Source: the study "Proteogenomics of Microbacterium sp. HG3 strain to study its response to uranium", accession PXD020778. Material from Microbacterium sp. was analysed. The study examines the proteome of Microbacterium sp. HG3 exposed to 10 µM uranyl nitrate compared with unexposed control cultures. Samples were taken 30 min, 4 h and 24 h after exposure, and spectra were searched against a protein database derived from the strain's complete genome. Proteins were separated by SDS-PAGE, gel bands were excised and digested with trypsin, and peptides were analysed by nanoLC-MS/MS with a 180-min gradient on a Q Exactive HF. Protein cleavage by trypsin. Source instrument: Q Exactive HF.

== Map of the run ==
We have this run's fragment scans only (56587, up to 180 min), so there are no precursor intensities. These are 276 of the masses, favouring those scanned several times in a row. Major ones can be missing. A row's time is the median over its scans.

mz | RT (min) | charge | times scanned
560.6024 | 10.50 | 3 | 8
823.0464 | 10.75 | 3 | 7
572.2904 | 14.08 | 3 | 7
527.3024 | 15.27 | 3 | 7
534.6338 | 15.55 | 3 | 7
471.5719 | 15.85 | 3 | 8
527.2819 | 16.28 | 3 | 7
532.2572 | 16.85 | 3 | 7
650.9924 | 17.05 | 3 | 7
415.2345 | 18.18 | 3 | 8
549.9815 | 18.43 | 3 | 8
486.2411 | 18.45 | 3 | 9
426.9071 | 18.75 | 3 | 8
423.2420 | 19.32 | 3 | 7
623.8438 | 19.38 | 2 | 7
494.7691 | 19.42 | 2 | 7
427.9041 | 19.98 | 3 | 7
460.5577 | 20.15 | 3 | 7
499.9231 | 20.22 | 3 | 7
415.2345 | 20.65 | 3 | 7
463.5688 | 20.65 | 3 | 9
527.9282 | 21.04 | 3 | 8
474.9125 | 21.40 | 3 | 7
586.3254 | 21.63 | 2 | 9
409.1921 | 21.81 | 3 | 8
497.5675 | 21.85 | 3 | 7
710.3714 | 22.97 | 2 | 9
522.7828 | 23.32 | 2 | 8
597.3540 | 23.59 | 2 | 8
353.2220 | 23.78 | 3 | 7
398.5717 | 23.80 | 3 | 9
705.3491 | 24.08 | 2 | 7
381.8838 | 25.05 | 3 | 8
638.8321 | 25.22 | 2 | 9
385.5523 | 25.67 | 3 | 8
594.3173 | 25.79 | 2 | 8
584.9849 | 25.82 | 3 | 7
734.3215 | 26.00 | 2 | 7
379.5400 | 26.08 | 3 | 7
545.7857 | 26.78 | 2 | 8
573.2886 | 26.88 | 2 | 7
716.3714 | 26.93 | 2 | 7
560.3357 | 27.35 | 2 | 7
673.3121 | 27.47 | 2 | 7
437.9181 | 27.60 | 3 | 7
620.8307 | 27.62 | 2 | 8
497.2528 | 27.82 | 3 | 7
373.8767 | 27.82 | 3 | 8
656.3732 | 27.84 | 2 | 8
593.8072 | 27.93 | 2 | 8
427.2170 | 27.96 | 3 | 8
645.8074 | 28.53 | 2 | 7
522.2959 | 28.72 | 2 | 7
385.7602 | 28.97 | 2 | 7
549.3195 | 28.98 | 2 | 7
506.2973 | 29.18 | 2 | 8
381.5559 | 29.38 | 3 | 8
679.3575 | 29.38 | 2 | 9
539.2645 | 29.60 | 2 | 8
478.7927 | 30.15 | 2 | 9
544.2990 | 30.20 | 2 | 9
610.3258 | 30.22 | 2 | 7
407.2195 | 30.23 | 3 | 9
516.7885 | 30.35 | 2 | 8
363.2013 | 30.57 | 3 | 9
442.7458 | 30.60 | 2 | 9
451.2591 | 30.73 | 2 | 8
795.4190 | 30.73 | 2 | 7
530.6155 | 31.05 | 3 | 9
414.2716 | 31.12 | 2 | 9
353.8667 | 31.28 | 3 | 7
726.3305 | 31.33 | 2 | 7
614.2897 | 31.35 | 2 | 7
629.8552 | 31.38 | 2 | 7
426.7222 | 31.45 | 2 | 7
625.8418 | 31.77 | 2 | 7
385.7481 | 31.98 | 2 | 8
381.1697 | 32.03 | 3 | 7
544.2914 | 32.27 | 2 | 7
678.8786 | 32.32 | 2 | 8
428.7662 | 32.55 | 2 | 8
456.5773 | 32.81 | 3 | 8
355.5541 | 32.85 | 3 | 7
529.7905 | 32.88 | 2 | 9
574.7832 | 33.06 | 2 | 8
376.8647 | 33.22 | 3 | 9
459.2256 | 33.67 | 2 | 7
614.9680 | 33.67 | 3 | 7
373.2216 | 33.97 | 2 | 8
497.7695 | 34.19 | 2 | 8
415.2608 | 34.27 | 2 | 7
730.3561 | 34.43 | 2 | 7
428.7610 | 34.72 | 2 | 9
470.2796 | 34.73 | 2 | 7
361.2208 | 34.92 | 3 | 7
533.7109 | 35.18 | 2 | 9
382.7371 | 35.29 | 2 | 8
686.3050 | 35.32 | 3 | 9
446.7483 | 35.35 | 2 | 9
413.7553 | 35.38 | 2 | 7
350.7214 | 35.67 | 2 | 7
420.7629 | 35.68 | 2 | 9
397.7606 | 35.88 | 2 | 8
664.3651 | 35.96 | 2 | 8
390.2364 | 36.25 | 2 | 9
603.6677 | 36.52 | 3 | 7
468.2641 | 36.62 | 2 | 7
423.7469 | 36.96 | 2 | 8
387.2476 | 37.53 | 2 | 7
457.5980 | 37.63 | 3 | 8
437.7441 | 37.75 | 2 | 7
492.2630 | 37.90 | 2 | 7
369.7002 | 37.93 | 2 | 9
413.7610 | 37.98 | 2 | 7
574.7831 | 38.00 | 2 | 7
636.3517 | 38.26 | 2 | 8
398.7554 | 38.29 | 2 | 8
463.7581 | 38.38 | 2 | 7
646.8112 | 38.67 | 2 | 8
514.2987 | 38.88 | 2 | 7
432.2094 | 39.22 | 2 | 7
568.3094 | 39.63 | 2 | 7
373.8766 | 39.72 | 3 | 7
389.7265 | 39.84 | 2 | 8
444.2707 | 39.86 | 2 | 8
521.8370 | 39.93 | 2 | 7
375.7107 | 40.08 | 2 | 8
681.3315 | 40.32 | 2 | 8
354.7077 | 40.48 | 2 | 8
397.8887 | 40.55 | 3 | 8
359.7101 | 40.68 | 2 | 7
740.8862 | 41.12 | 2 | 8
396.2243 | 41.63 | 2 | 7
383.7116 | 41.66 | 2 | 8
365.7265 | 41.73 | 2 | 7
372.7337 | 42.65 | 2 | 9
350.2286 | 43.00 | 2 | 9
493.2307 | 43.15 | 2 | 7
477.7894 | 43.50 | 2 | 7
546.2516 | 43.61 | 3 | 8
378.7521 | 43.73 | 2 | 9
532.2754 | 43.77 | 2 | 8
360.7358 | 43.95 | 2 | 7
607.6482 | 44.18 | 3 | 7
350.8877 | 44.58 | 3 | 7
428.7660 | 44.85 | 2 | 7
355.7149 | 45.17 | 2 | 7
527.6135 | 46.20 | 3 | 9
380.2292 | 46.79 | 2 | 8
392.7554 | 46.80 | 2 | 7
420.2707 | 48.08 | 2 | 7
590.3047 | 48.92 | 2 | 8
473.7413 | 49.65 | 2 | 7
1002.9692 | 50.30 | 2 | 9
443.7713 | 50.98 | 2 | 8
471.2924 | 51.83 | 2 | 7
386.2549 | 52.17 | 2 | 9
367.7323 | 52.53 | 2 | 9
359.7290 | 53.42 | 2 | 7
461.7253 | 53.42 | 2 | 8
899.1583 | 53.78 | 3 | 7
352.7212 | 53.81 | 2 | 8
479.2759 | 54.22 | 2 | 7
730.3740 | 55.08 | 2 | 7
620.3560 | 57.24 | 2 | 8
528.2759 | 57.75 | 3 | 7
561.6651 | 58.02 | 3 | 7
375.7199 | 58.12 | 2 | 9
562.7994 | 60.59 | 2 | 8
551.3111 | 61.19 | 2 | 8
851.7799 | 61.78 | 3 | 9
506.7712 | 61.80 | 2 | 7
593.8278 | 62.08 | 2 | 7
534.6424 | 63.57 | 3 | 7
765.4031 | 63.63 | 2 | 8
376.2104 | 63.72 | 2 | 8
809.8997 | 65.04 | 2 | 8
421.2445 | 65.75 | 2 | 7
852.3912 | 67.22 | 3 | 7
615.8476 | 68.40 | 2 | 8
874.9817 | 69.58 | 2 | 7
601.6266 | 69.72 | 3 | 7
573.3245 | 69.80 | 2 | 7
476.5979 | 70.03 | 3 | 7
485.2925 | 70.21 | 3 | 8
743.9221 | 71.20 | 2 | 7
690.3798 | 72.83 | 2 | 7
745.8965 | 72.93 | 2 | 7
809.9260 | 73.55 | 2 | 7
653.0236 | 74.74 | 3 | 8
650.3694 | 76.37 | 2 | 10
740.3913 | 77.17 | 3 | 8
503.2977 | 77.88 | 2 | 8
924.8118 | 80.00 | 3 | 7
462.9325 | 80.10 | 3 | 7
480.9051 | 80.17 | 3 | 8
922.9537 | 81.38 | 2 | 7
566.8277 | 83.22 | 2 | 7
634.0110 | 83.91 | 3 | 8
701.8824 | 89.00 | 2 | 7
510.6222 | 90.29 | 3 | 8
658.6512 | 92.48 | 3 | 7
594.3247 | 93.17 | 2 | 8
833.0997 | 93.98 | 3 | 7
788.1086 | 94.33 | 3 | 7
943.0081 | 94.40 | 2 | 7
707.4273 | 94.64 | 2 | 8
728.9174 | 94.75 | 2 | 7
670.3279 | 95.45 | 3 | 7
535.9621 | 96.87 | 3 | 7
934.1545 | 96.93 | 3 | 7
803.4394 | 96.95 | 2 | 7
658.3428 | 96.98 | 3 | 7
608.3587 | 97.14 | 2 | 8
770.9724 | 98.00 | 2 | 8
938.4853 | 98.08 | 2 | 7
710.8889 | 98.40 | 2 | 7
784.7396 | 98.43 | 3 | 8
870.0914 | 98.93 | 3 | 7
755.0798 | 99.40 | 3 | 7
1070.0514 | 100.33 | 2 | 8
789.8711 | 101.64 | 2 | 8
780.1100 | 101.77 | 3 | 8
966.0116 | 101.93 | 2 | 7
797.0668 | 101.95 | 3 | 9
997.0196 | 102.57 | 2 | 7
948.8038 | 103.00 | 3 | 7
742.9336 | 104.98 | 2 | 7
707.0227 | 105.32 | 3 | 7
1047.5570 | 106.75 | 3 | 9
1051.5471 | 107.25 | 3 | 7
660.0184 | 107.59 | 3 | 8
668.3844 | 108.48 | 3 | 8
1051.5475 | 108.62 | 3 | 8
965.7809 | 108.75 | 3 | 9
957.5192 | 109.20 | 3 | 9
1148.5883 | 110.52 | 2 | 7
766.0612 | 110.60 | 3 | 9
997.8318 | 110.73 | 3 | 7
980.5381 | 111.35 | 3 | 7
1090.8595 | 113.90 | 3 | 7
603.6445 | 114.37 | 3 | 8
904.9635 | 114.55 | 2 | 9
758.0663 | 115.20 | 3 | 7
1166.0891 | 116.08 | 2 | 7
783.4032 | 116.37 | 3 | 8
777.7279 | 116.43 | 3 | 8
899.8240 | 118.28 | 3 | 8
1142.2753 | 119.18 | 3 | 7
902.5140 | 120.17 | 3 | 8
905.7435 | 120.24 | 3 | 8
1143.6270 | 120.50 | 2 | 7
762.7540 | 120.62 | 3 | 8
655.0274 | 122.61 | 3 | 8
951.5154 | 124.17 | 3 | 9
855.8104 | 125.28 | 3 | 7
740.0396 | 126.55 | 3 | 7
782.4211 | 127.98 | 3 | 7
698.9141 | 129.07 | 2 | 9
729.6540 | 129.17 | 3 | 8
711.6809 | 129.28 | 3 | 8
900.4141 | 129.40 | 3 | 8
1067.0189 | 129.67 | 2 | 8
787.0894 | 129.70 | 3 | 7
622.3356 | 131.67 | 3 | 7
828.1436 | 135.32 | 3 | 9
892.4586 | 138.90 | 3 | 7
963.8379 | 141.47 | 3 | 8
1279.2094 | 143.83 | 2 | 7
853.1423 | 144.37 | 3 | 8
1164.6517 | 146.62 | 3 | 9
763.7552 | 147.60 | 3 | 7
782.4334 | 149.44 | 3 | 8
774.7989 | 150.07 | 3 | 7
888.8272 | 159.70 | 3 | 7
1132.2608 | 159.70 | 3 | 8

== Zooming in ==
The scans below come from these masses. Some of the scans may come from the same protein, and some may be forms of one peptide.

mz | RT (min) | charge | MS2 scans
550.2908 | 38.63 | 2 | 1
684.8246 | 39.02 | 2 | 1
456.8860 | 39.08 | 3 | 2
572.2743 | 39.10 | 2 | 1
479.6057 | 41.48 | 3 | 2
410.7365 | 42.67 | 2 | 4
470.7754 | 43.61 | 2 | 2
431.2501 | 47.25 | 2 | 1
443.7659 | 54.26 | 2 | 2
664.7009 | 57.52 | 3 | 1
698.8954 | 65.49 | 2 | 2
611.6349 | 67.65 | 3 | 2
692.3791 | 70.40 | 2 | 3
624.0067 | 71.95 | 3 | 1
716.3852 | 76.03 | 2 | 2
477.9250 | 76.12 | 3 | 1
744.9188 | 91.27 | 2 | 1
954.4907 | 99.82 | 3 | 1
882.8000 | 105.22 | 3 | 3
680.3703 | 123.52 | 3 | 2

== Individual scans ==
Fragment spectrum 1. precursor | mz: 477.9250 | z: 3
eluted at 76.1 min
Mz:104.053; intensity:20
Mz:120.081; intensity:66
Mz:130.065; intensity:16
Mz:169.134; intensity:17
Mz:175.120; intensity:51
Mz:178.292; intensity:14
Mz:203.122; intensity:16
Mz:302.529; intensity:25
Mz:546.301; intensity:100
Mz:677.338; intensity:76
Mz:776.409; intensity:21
Fragment annotation: y1 +R = 175.120, y5 = 546.301, y6 +M = 677.338, y7 +V = 776.409, imm. M = 104.053
Interpretation: AGLTDVVVMGSNLR [90%]

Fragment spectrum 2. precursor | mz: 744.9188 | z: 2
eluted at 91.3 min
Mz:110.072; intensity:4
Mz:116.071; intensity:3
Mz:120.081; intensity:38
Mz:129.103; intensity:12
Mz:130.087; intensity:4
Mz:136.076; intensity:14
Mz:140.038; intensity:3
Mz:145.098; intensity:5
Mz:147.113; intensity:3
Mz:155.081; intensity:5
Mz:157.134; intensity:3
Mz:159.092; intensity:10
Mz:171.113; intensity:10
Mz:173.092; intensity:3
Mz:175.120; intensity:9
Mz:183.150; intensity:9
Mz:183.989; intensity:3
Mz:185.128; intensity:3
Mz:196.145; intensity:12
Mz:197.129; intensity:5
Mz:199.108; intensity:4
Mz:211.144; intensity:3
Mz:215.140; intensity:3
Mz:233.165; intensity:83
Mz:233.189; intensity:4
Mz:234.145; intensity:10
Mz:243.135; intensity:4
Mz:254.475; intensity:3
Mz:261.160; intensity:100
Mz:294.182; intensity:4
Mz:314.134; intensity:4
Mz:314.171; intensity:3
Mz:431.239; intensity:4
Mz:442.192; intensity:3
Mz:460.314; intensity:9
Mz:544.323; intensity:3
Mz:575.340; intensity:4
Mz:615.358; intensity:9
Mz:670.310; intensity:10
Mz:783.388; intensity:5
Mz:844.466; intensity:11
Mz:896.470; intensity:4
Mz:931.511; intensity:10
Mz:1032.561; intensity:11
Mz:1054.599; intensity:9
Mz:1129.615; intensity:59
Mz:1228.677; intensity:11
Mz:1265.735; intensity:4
Fragment annotation: y1 +K = 147.113, y2 +S = 234.145, y4 +LL = 460.314, y5 +D = 575.340, y8 +DQL = 931.511, y9 +T = 1032.561, y10 +P = 1129.615, y11 +V = 1228.677, b2 +LF = 261.160, y1-H2O = 129.103, y1-NH3 = 130.087, a2 = 233.165, int PT-CO = 171.113, int VP = 197.129, int PT = 199.108, int PTD = 314.134, int PTDQ = 442.192, int PTDQLD = 670.310, imm. F = 120.081
Interpretation: LFVPTDQLDLLSK [99%]
Likely also present: LAELESYDSGLPITQALGQAR, 3+, precursor 744.72. Ions: y1 = 175.120, b2 = 185.128, b3 = 314.171, y4 = 431.239, y5 = 544.323, y6 = 615.358, y8 = 844.466, y10 = 1054.599

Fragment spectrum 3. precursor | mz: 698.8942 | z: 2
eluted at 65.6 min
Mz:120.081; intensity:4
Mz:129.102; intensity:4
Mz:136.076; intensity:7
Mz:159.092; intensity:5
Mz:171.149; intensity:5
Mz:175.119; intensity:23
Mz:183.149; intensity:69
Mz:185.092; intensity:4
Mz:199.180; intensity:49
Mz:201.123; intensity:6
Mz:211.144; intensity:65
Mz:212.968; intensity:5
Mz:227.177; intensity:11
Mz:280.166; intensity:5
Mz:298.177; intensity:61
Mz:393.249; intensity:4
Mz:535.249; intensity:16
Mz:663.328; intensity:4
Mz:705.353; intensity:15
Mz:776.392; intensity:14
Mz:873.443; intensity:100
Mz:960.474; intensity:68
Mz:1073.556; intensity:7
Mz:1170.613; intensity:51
Fragment annotation: y1 +R = 175.119, y5 = 535.249, y7 +GL = 705.353, y8 +A = 776.392, y9 +P = 873.443, y10 +S = 960.474, y11 +L = 1073.556, y12 +P = 1170.613, b2 +LI = 227.177, a2 = 199.180, int IP-CO = 183.149, int SP = 185.092, int LS = 201.123, int IP = 211.144, int PLS-H2O = 280.166, int PLS = 298.177
Interpretation: LIPLSPAGLGSTDR [99%]

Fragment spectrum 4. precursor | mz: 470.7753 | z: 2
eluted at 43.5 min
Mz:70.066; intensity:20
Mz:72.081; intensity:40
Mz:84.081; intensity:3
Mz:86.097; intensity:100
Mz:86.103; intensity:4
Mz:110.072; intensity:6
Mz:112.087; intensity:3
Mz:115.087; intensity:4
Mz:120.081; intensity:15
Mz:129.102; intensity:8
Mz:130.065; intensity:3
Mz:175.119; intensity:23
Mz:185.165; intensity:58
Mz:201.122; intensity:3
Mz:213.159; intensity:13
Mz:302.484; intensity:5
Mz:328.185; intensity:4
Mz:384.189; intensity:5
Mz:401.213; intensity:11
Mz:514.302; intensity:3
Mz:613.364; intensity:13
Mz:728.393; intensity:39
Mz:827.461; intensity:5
Fragment annotation: y1 +R = 175.119, y3 +PE = 401.213, y4 +L = 514.302, y5 +V = 613.364, y6 +D = 728.393, y7 +V = 827.461, b2 +IV = 213.159, b3 +D = 328.185, y3-NH3 = 384.189, a2 = 185.165, imm. P = 70.066, imm. V = 72.081, imm. L/I = 86.097, imm. R-NH3 = 112.087
Interpretation: IVDVLPER [99%]

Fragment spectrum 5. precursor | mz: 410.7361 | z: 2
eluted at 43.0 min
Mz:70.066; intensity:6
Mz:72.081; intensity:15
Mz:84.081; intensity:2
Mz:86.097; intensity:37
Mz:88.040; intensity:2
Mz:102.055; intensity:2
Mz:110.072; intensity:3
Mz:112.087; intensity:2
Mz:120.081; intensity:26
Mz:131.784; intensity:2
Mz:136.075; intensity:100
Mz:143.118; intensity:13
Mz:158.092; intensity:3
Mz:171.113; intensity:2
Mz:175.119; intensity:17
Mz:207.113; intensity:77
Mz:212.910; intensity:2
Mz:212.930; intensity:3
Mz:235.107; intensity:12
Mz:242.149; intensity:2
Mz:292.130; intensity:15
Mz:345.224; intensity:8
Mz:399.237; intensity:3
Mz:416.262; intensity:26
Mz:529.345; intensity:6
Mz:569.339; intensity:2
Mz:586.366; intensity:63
Fragment annotation: y1 +R = 175.119, y3 +GL = 345.224, y4 +A = 416.262, y5 +L = 529.345, y6 +G = 586.366, b2 +AY = 235.107, b3 +G = 292.130, y1-NH3 = 158.092, y4-NH3 = 399.237, y6-NH3 = 569.339, a2 = 207.113, int GL-CO = 143.118, int GL = 171.113, int GLA = 242.149, imm. L/I = 86.097, imm. R-NH3 = 112.087, imm. Y = 136.075
Interpretation: AYGLAGLR [99%]

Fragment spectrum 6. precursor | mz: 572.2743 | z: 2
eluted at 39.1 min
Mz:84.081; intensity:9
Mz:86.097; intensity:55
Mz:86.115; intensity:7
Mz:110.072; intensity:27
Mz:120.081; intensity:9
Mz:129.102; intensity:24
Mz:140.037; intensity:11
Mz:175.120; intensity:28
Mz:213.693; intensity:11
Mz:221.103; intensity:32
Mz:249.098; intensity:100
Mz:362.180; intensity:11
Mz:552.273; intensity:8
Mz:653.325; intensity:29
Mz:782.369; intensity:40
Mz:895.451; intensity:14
Fragment annotation: y1 +R = 175.120, y4 +FTE = 552.273, y5 +T = 653.325, y6 +E = 782.369, y7 +L = 895.451, b2 +[Gln->pyro-Glu]-QH = 249.098, b3 +L = 362.180, a2 = 221.103, imm. L/I = 86.097, imm. H = 110.072, imm. F = 120.081
Interpretation: [Gln->pyro-Glu]-QHLETFTER [99%]

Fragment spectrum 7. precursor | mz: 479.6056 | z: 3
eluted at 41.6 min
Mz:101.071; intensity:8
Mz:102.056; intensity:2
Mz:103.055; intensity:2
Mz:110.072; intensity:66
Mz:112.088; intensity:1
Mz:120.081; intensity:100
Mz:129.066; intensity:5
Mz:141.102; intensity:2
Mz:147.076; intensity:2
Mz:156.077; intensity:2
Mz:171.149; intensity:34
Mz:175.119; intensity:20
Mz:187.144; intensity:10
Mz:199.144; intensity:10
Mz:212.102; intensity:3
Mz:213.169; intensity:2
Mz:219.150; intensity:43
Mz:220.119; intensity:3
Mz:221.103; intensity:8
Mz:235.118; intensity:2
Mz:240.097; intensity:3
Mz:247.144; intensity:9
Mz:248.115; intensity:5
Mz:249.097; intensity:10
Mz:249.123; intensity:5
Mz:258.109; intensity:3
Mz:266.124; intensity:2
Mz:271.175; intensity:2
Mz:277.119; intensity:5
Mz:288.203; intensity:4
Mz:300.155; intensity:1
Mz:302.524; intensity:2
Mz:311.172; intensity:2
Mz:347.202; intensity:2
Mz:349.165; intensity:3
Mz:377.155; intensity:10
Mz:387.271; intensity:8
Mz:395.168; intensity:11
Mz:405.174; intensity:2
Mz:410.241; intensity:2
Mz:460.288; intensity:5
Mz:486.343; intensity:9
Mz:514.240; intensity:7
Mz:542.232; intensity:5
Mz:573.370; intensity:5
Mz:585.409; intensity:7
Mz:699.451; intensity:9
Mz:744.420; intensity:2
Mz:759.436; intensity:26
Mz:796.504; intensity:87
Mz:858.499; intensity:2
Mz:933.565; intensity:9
Fragment annotation: y1 +R = 175.119, y2 +L = 288.203, y3 +V = 387.271, y4 +V = 486.343, y5 +V = 585.409, y6 +N = 699.451, y7 +P = 796.504, y8 +H = 933.565, b2 +VF = 247.144, y2-NH3 = 271.175, a2 = 219.150, int PN = 212.102, int HP = 235.118, int EQ-H2O = 240.097, int FE-CO = 249.123, int EQ = 258.109, int QH = 266.124, int FE = 277.119, int PNV = 311.172, int EQH-H2O = 377.155, int EQH = 395.168, int FEQ = 405.174, int PNVV = 410.241, int FEQH = 542.232, imm. Q = 101.071, imm. E = 102.056, imm. H = 110.072, imm. R-NH3 = 112.088, imm. F = 120.081
Interpretation: VFEQHPNVVVLR [99%]
Likely also present: VVGELLTAR, 2+, precursor 479.29. Ions: b2 = 199.144, y3 = 347.202, y4 = 460.288, y5 = 573.370, y7 = 759.436, y8 = 858.499

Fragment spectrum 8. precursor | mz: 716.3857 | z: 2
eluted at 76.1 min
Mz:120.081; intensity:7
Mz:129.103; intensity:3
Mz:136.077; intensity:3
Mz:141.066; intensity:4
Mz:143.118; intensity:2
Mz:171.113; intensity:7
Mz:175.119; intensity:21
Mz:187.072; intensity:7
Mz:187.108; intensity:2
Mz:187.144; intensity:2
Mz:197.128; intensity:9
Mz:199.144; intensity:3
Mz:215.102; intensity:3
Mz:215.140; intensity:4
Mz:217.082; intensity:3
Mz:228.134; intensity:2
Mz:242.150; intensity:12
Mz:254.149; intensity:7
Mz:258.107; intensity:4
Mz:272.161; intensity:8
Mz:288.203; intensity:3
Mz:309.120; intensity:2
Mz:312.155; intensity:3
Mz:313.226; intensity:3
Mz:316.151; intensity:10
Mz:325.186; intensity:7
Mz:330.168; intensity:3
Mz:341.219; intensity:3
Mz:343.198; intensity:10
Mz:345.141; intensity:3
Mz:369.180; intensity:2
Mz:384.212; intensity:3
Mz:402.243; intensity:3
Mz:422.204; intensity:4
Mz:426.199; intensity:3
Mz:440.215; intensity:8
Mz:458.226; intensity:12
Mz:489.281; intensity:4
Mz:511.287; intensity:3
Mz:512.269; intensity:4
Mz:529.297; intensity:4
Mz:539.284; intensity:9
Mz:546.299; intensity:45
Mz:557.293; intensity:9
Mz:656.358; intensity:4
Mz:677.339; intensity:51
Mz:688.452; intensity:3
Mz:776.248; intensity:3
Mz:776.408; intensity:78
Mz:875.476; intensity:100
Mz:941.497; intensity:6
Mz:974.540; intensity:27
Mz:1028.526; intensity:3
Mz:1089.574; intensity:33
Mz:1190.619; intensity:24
Same neutral mass as scan 1, at another charge and at about the same time. Shared peaks include scan 1's y1, y5, y6 and y7.
Fragment annotation: y1 +R = 175.119, y2 +L = 288.203, y3 +N = 402.243, y4 +S = 489.281, y5 +G = 546.299, y6 +M = 677.339, y7 +V = 776.408, y8 +V = 875.476, y9 +V = 974.540, y10 +D = 1089.574, y11 +T = 1190.619, b3 +AGL = 242.150, b4 +T = 343.198, b5 +D = 458.226, b6 +V = 557.293, b7 +V = 656.358, b4-H2O = 325.186, b5-H2O = 440.215, b6-H2O = 539.284, a6 = 529.297, int GL-CO = 143.118, int GL = 171.113, int DV-CO = 187.108, int LT-CO = 187.144, int LT-H2O = 197.128, int VV = 199.144, int DV = 215.102, int LT = 215.140, int TD = 217.082, int NL = 228.134, int GLT-H2O = 254.149, int GLT = 272.161, int LTD-H2O = 312.155, int TDV = 316.151, int LTD = 330.168
Interpretation: AGLTDVVVMGSNLR [99%]

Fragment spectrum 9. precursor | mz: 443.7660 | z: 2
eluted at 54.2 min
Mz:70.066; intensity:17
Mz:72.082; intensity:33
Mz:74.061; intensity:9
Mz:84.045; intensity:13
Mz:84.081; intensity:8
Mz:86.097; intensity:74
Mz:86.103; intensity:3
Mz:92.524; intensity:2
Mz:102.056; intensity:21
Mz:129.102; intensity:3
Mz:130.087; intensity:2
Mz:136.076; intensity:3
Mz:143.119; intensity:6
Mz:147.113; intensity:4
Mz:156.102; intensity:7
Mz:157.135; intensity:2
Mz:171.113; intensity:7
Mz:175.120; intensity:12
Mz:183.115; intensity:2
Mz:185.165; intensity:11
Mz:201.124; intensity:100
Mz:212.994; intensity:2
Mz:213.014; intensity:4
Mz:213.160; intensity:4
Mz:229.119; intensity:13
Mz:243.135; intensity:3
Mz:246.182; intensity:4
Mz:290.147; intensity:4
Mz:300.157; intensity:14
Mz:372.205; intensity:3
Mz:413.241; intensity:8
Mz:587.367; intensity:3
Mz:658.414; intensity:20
Fragment annotation: y1 +K = 147.113, y2 +V = 246.182, y6 = 658.414, b2 +DI = 229.119, b3 +A = 300.157, y1-H2O = 129.102, y1-NH3 = 130.087, a2 = 201.124, int AV-CO = 143.119, int AV = 171.113, int LV-CO = 185.165, int LV = 213.160, int EL = 243.135, int IAVE = 413.241, imm. V = 72.082, imm. E-H2O = 84.045, imm. K-NH3 = 84.081, imm. L/I = 86.097, imm. E = 102.056
Interpretation: DIAVELVK [95%]

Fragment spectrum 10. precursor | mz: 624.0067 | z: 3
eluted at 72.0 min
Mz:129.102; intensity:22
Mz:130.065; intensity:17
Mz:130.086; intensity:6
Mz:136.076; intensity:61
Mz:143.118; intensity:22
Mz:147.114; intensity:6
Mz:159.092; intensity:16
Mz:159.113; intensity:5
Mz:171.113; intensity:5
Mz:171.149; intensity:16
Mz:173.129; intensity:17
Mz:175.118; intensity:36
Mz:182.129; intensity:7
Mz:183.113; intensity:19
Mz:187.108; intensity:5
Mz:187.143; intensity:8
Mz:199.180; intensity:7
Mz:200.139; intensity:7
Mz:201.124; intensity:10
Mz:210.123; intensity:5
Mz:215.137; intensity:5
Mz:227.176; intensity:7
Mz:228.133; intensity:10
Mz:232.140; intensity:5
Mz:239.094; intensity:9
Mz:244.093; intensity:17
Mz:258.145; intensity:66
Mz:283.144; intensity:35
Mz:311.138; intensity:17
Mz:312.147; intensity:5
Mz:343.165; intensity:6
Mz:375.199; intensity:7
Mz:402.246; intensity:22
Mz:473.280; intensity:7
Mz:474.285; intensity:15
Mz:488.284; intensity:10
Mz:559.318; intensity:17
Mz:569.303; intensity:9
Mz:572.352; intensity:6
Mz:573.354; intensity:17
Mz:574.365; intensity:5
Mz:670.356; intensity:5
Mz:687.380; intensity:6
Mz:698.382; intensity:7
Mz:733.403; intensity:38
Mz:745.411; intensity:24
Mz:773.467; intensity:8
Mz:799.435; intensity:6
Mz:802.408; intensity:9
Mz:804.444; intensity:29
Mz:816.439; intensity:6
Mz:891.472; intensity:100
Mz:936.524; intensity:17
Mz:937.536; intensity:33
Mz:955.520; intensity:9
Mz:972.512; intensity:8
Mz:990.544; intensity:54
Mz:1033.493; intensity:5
Fragment annotation: y1 +R = 175.118, y3 +AE = 375.199, y4 +L = 488.284, y5 +A = 559.318, y6 +Q = 687.380, y7 +D = 802.408, y9 +GL = 972.512, b6 = 698.382, b7 +T = 799.435, b9 +VG = 955.520, y6-NH3 = 670.356, y16-NH3++ = 891.472
Interpretation: ARELLDTVGLDQALAER [99%]
Likely also present: SGIVSASMLGLGR, 2+, precursor 624.34. Ions: y2 = 232.140, b3 = 258.145, y4 = 402.246, y7 = 733.403, y8 = 804.444, y10 = 990.544

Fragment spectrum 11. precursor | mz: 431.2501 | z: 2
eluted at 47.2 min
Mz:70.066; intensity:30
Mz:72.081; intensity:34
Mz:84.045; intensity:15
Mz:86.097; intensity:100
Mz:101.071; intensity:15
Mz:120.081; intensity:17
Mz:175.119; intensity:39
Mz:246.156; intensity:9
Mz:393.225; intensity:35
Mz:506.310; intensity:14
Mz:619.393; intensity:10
Fragment annotation: y1 +R = 175.119, y2 +A = 246.156, y3 +F = 393.225, y4 +L = 506.310, y5 +L = 619.393, a1 = 101.071, imm. Q-NH3 = 84.045, imm. L/I = 86.097, imm. F = 120.081
Interpretation: QNLLFAR [99%]

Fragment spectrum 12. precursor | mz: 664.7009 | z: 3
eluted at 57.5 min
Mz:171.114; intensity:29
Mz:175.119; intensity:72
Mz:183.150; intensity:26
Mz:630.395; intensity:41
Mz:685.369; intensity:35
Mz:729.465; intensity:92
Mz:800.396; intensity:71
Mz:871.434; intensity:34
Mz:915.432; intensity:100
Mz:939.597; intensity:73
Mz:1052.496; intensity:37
Fragment annotation: y1 +R = 175.119, y6 = 630.395, y7 +V = 729.465, y9 +PL = 939.597, b7 = 800.396, b8 +D = 915.432, b9 +H = 1052.496, int VA = 171.114
Interpretation: RIAEWSGDHPLVVVASVR selected as M+1 [90%]

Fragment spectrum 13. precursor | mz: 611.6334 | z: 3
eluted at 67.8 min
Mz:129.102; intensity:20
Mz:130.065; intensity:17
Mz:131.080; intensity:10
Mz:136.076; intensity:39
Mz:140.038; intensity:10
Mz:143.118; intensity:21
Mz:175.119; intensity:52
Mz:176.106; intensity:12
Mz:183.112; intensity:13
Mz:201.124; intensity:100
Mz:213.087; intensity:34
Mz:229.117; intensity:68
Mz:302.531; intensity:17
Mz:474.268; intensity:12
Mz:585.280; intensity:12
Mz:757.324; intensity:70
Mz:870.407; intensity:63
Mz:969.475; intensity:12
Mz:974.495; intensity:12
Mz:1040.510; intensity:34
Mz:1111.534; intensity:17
Fragment annotation: y1 +R = 175.119, y5 = 585.280, y7 +GD = 757.324, y8 +L = 870.407, y9 +V = 969.475, y10 +A = 1040.510, b2 +LD = 229.117, a2 = 201.124
Interpretation: LDSASTFAAVLGDESHGR [90%]

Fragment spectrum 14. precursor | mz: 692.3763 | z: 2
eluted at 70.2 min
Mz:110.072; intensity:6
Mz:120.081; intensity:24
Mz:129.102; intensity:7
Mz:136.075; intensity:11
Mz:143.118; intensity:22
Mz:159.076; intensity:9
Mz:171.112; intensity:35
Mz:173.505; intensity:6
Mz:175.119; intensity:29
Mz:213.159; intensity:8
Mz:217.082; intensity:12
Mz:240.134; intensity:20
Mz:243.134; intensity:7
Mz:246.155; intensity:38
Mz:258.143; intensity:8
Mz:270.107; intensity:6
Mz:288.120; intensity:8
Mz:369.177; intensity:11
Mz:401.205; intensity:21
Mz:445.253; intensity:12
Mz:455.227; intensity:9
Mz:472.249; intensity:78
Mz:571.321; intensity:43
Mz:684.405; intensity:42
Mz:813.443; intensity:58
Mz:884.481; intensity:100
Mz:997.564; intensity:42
Fragment annotation: y1 +R = 175.119, y2 +A = 246.155, y4 +PE = 472.249, y5 +V = 571.321, y6 +L = 684.405, y8 +AE = 884.481, y9 +L = 997.564, b2 +VA = 171.112, b3 +S = 258.143, b8 = 813.443, y4-NH3 = 455.227, b3-H2O = 240.134, b4-H2O = 369.177, a2 = 143.118, int AS = 159.076, int LV = 213.159, int SE = 217.082, int EL = 243.134, int ASE-H2O = 270.107, int ASE = 288.120, int ASEL = 401.205
Interpretation: VASELAELVPEAR [99%]

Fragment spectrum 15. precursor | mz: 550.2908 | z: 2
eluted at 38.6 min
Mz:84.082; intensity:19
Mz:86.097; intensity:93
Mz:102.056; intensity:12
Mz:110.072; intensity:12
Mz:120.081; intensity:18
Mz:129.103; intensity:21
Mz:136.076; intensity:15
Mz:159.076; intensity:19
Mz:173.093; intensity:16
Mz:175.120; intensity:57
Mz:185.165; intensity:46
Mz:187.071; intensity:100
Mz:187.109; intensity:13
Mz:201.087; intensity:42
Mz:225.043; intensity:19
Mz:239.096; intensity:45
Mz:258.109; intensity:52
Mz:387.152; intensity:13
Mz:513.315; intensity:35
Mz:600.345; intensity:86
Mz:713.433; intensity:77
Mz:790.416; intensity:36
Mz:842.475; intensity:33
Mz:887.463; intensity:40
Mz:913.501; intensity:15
Fragment annotation: y1 +R = 175.120, y5 = 513.315, y6 +S = 600.345, y7 +L = 713.433, y8 +E = 842.475, b2 +DA = 187.071, b3 +A = 258.109, b4 +E = 387.152, a2 = 159.076, int AE-CO = 173.093, int AE = 201.087, imm. L/I = 86.097, imm. E = 102.056
Interpretation: DAAELSGPALR [99%]

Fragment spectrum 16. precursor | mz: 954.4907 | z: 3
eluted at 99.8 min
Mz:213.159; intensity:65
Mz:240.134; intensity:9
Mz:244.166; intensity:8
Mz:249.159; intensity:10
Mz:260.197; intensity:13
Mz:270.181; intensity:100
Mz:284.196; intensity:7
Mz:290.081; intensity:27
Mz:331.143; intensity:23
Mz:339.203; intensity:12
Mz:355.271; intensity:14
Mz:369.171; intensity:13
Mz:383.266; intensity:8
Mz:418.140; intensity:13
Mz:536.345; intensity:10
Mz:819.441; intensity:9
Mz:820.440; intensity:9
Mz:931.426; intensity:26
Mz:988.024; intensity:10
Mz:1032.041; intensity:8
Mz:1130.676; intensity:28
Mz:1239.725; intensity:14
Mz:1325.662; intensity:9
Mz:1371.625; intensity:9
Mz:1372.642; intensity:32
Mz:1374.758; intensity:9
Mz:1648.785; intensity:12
Fragment annotation: y9 = 1130.676, y11 +ED = 1374.758, y16++ = 988.024, b2 +VI = 213.159, b3 +G = 270.181, b4 +L = 383.266, a4 = 355.271, int IGL = 284.196, int C[Carbamidomethyl]E = 290.081, int GLC[Carbamidomethyl] = 331.143, int PQL = 339.203, int C[Carbamidomethyl]EQ = 418.140
Interpretation: VIGLC[Carbamidomethyl]EQSPQLFDEDIRQNLLFAR [90%]

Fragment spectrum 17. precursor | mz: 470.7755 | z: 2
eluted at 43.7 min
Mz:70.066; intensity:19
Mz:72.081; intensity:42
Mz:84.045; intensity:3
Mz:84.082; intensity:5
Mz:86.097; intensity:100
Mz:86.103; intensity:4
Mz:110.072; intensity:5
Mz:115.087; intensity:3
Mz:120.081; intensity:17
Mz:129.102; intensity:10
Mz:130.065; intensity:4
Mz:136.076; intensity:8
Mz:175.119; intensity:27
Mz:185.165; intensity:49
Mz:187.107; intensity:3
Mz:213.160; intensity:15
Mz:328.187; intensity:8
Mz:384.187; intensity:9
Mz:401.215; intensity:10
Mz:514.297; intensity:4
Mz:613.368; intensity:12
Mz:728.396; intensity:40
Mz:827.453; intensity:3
Same precursor as scan 4 and at about the same time. The peaks in common include that scan's b2, b3, y1, y3, y4, y5 and y6.
Fragment annotation: y1 +R = 175.119, y3 +PE = 401.215, y4 +L = 514.297, y5 +V = 613.368, y6 +D = 728.396, b2 +IV = 213.160, b3 +D = 328.187, y3-NH3 = 384.187, a2 = 185.165, imm. P = 70.066, imm. V = 72.081, imm. E-H2O = 84.045, imm. L/I = 86.097
Interpretation: IVDVLPER [99%]

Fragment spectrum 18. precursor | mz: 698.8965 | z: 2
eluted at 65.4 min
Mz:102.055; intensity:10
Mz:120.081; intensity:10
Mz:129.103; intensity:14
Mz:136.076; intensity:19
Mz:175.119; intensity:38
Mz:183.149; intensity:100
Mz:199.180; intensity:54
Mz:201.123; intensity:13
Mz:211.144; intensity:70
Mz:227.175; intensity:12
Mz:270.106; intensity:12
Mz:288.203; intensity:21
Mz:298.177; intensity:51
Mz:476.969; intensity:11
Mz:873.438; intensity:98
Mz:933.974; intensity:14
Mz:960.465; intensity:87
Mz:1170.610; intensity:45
Same precursor as scan 3 and at about the same time. The peaks in common include scan 3's b2, y1, y9, y10 and y12.
Fragment annotation: y1 +R = 175.119, y9 = 873.438, y10 +S = 960.465, y12 +PL = 1170.610, b2 +LI = 227.175, a2 = 199.180, int IP-CO = 183.149, int LS = 201.123, int IP = 211.144, int PLS = 298.177
Interpretation: LIPLSPAGLGSTDR [90%]

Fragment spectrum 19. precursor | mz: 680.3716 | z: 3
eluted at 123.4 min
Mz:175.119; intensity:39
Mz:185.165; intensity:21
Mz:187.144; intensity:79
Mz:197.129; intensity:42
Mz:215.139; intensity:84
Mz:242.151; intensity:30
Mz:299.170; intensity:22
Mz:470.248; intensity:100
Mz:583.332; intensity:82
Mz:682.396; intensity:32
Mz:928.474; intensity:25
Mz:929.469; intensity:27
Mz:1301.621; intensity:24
Fragment annotation: y1 +R = 175.119, y4 +GTH = 470.248, y5 +I = 583.332, y6 +V = 682.396, y8 +DM = 928.474, b2 +LT = 215.139, b2-H2O = 197.129, a2 = 187.144, int LQ = 242.151, int LQG = 299.170, y8 M+1 = 929.469
Interpretation: LTLQGLLEGSVDMVIGTHR [90%]

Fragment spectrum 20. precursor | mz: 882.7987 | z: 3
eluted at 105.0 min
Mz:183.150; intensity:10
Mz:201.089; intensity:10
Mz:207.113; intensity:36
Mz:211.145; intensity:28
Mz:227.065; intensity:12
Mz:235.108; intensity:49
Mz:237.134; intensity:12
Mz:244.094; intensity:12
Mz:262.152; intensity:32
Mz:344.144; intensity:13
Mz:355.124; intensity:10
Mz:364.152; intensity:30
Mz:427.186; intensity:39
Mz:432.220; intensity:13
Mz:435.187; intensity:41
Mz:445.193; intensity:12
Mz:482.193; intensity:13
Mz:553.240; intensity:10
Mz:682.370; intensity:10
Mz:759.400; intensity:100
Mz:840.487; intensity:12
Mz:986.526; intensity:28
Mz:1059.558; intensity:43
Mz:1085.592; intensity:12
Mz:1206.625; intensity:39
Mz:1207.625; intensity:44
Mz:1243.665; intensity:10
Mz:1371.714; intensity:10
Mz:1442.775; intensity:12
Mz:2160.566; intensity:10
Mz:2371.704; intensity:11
Fragment annotation: y2 +SR = 262.152, y7 = 759.400, y9 +QV = 986.526, y10 +V = 1085.592, y12 +TG = 1243.665, y14 +GA = 1371.714, y15 +A = 1442.775, y24++ = 1206.625, b2 +SF = 235.108, b3 +E = 364.152, b4 +A = 435.187, a2 = 207.113, int LP-CO = 183.150, int EA = 201.089, int LP = 211.145
Interpretation: SFEAYPSLPLVAGATGVQVPLTADSR [90%]

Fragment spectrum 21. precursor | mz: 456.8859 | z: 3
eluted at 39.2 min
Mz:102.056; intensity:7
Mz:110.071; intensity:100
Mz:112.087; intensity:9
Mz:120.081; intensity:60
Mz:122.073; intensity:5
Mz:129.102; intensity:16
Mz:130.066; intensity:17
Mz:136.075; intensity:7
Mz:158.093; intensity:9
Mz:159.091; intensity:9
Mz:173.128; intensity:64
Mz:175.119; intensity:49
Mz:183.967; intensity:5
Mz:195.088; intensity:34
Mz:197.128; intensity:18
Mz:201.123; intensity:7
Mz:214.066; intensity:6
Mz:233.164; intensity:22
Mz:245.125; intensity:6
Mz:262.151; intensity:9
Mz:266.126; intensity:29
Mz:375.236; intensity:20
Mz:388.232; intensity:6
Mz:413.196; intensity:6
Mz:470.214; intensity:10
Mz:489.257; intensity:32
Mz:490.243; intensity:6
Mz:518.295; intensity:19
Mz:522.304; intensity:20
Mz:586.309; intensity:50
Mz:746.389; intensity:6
Fragment annotation: y1 +R = 175.119, y3 +WQ = 489.257, y4 +P = 586.309, b2 +GH = 195.088, b3 +A = 266.126, b4 +F = 413.196, b5 +G = 470.214, y1-NH3 = 158.093, imm. H = 110.071, imm. R-NH3 = 112.087, imm. F = 120.081, imm. W = 159.091
Interpretation: GHAFGPDTPWQR [99%]

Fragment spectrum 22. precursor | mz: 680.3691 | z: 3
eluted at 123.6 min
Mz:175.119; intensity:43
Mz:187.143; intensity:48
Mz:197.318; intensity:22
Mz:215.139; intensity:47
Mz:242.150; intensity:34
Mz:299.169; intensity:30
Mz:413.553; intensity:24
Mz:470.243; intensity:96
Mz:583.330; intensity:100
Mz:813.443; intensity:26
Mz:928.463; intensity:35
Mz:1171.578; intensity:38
The same precursor as scan 19 and at about the same time. Recurring here: scan 19's b2, y1, y4, y5 and y8.
Fragment annotation: y1 +R = 175.119, y4 +GTH = 470.243, y5 +I = 583.330, y7 +MV = 813.443, y8 +D = 928.463, y11 +GSV = 1171.578, b2 +LT = 215.139, a2 = 187.143, int LQ = 242.150, int LQG = 299.169
Interpretation: LTLQGLLEGSVDMVIGTHR [90%]

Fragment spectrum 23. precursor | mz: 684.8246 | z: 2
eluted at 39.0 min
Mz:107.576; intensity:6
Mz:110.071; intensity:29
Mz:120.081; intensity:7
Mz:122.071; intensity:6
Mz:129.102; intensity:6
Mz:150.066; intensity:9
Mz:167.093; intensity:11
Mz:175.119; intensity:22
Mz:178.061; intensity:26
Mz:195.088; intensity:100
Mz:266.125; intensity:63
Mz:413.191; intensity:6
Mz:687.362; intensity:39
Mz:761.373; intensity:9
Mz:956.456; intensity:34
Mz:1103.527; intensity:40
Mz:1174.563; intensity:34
Same neutral mass as scan 21, at another charge and at about the same time. Shared peaks include that scan's b2, b3, b4 and y1.
Fragment annotation: y1 +R = 175.119, y5 = 687.362, y8 +GPD = 956.456, y9 +F = 1103.527, y10 +A = 1174.563, b2 +GH = 195.088, b3 +A = 266.125, b4 +F = 413.191, a2 = 167.093, imm. H = 110.071, imm. F = 120.081
Interpretation: GHAFGPDTPWQR [90%]

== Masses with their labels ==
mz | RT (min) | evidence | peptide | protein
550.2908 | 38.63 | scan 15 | DAAELSGPALR | Thiol reductant ABC exporter subunit CydC (A0A4Y4B8A7)
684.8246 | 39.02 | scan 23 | GHAFGPDTPWQR | mfd
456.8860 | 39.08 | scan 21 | GHAFGPDTPWQR | mfd
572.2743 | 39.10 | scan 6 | [Gln->pyro-Glu]-QHLETFTER | mfd
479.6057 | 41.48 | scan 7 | VFEQHPNVVVLR | pat
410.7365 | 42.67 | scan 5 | AYGLAGLR | pat
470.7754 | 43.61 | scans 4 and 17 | IVDVLPER | Thiol reductant ABC exporter subunit CydC (A0A4Y4B8A7)
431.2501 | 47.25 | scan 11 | QNLLFAR | Thiol reductant ABC exporter subunit CydC (A0A4Y4B8A7)
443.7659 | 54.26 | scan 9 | DIAVELVK | mfd
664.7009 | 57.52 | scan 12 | RIAEWSGDHPLVVVASVR selected as M+1 | mfd
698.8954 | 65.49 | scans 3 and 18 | LIPLSPAGLGSTDR | Thiol reductant ABC exporter subunit CydC (A0A4Y4B8A7)
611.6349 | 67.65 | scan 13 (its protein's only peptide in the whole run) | LDSASTFAAVLGDESHGR | Glycoside hydrolase family 15 protein (A0AAJ6ANQ1) (rests on one peptide)
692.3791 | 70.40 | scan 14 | VASELAELVPEAR | mfd
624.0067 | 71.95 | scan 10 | ARELLDTVGLDQALAER | -
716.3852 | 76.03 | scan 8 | AGLTDVVVMGSNLR | mfd
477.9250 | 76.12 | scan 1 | AGLTDVVVMGSNLR | mfd
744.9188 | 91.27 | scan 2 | LFVPTDQLDLLSK | mfd
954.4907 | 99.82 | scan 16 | VIGLC[Carbamidomethyl]EQSPQLFDEDIRQNLLFAR | Thiol reductant ABC exporter subunit CydC (A0A4Y4B8A7)
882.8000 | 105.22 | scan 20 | SFEAYPSLPLVAGATGVQVPLTADSR | pat
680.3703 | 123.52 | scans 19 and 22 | LTLQGLLEGSVDMVIGTHR | mfd

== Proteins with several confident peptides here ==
- Scans 1, 2, 6, 8, 9, 12, 14, 19, 21, 22 and 23: 8 peptides of Transcription-repair coupling factor (mfd, A0ACD4B2W8, Microbacterium maritypicum). These scans cover residues 112-129, 555-567, 597-604, 614-625, 698-706, 728-746, 859-871 and 1106-1119 of its 1191 residues.
- Scans 3, 4, 11, 15, 16, 17 and 18: 5 peptides of Thiol reductant ABC exporter subunit CydC (MLI01_29460, A0A4Y4B8A7, Microbacterium maritypicum). These scans cover residues 113-126, 324-331, 414-424 and 426-449 of its 563 residues.
- Scans 5, 7 and 20: 3 peptides of Aromatic amino acid aminotransferase (pat, A0A4Y4B141, Microbacterium maritypicum). These scans cover residues 126-151, 222-233 and 238-245 of its 370 residues.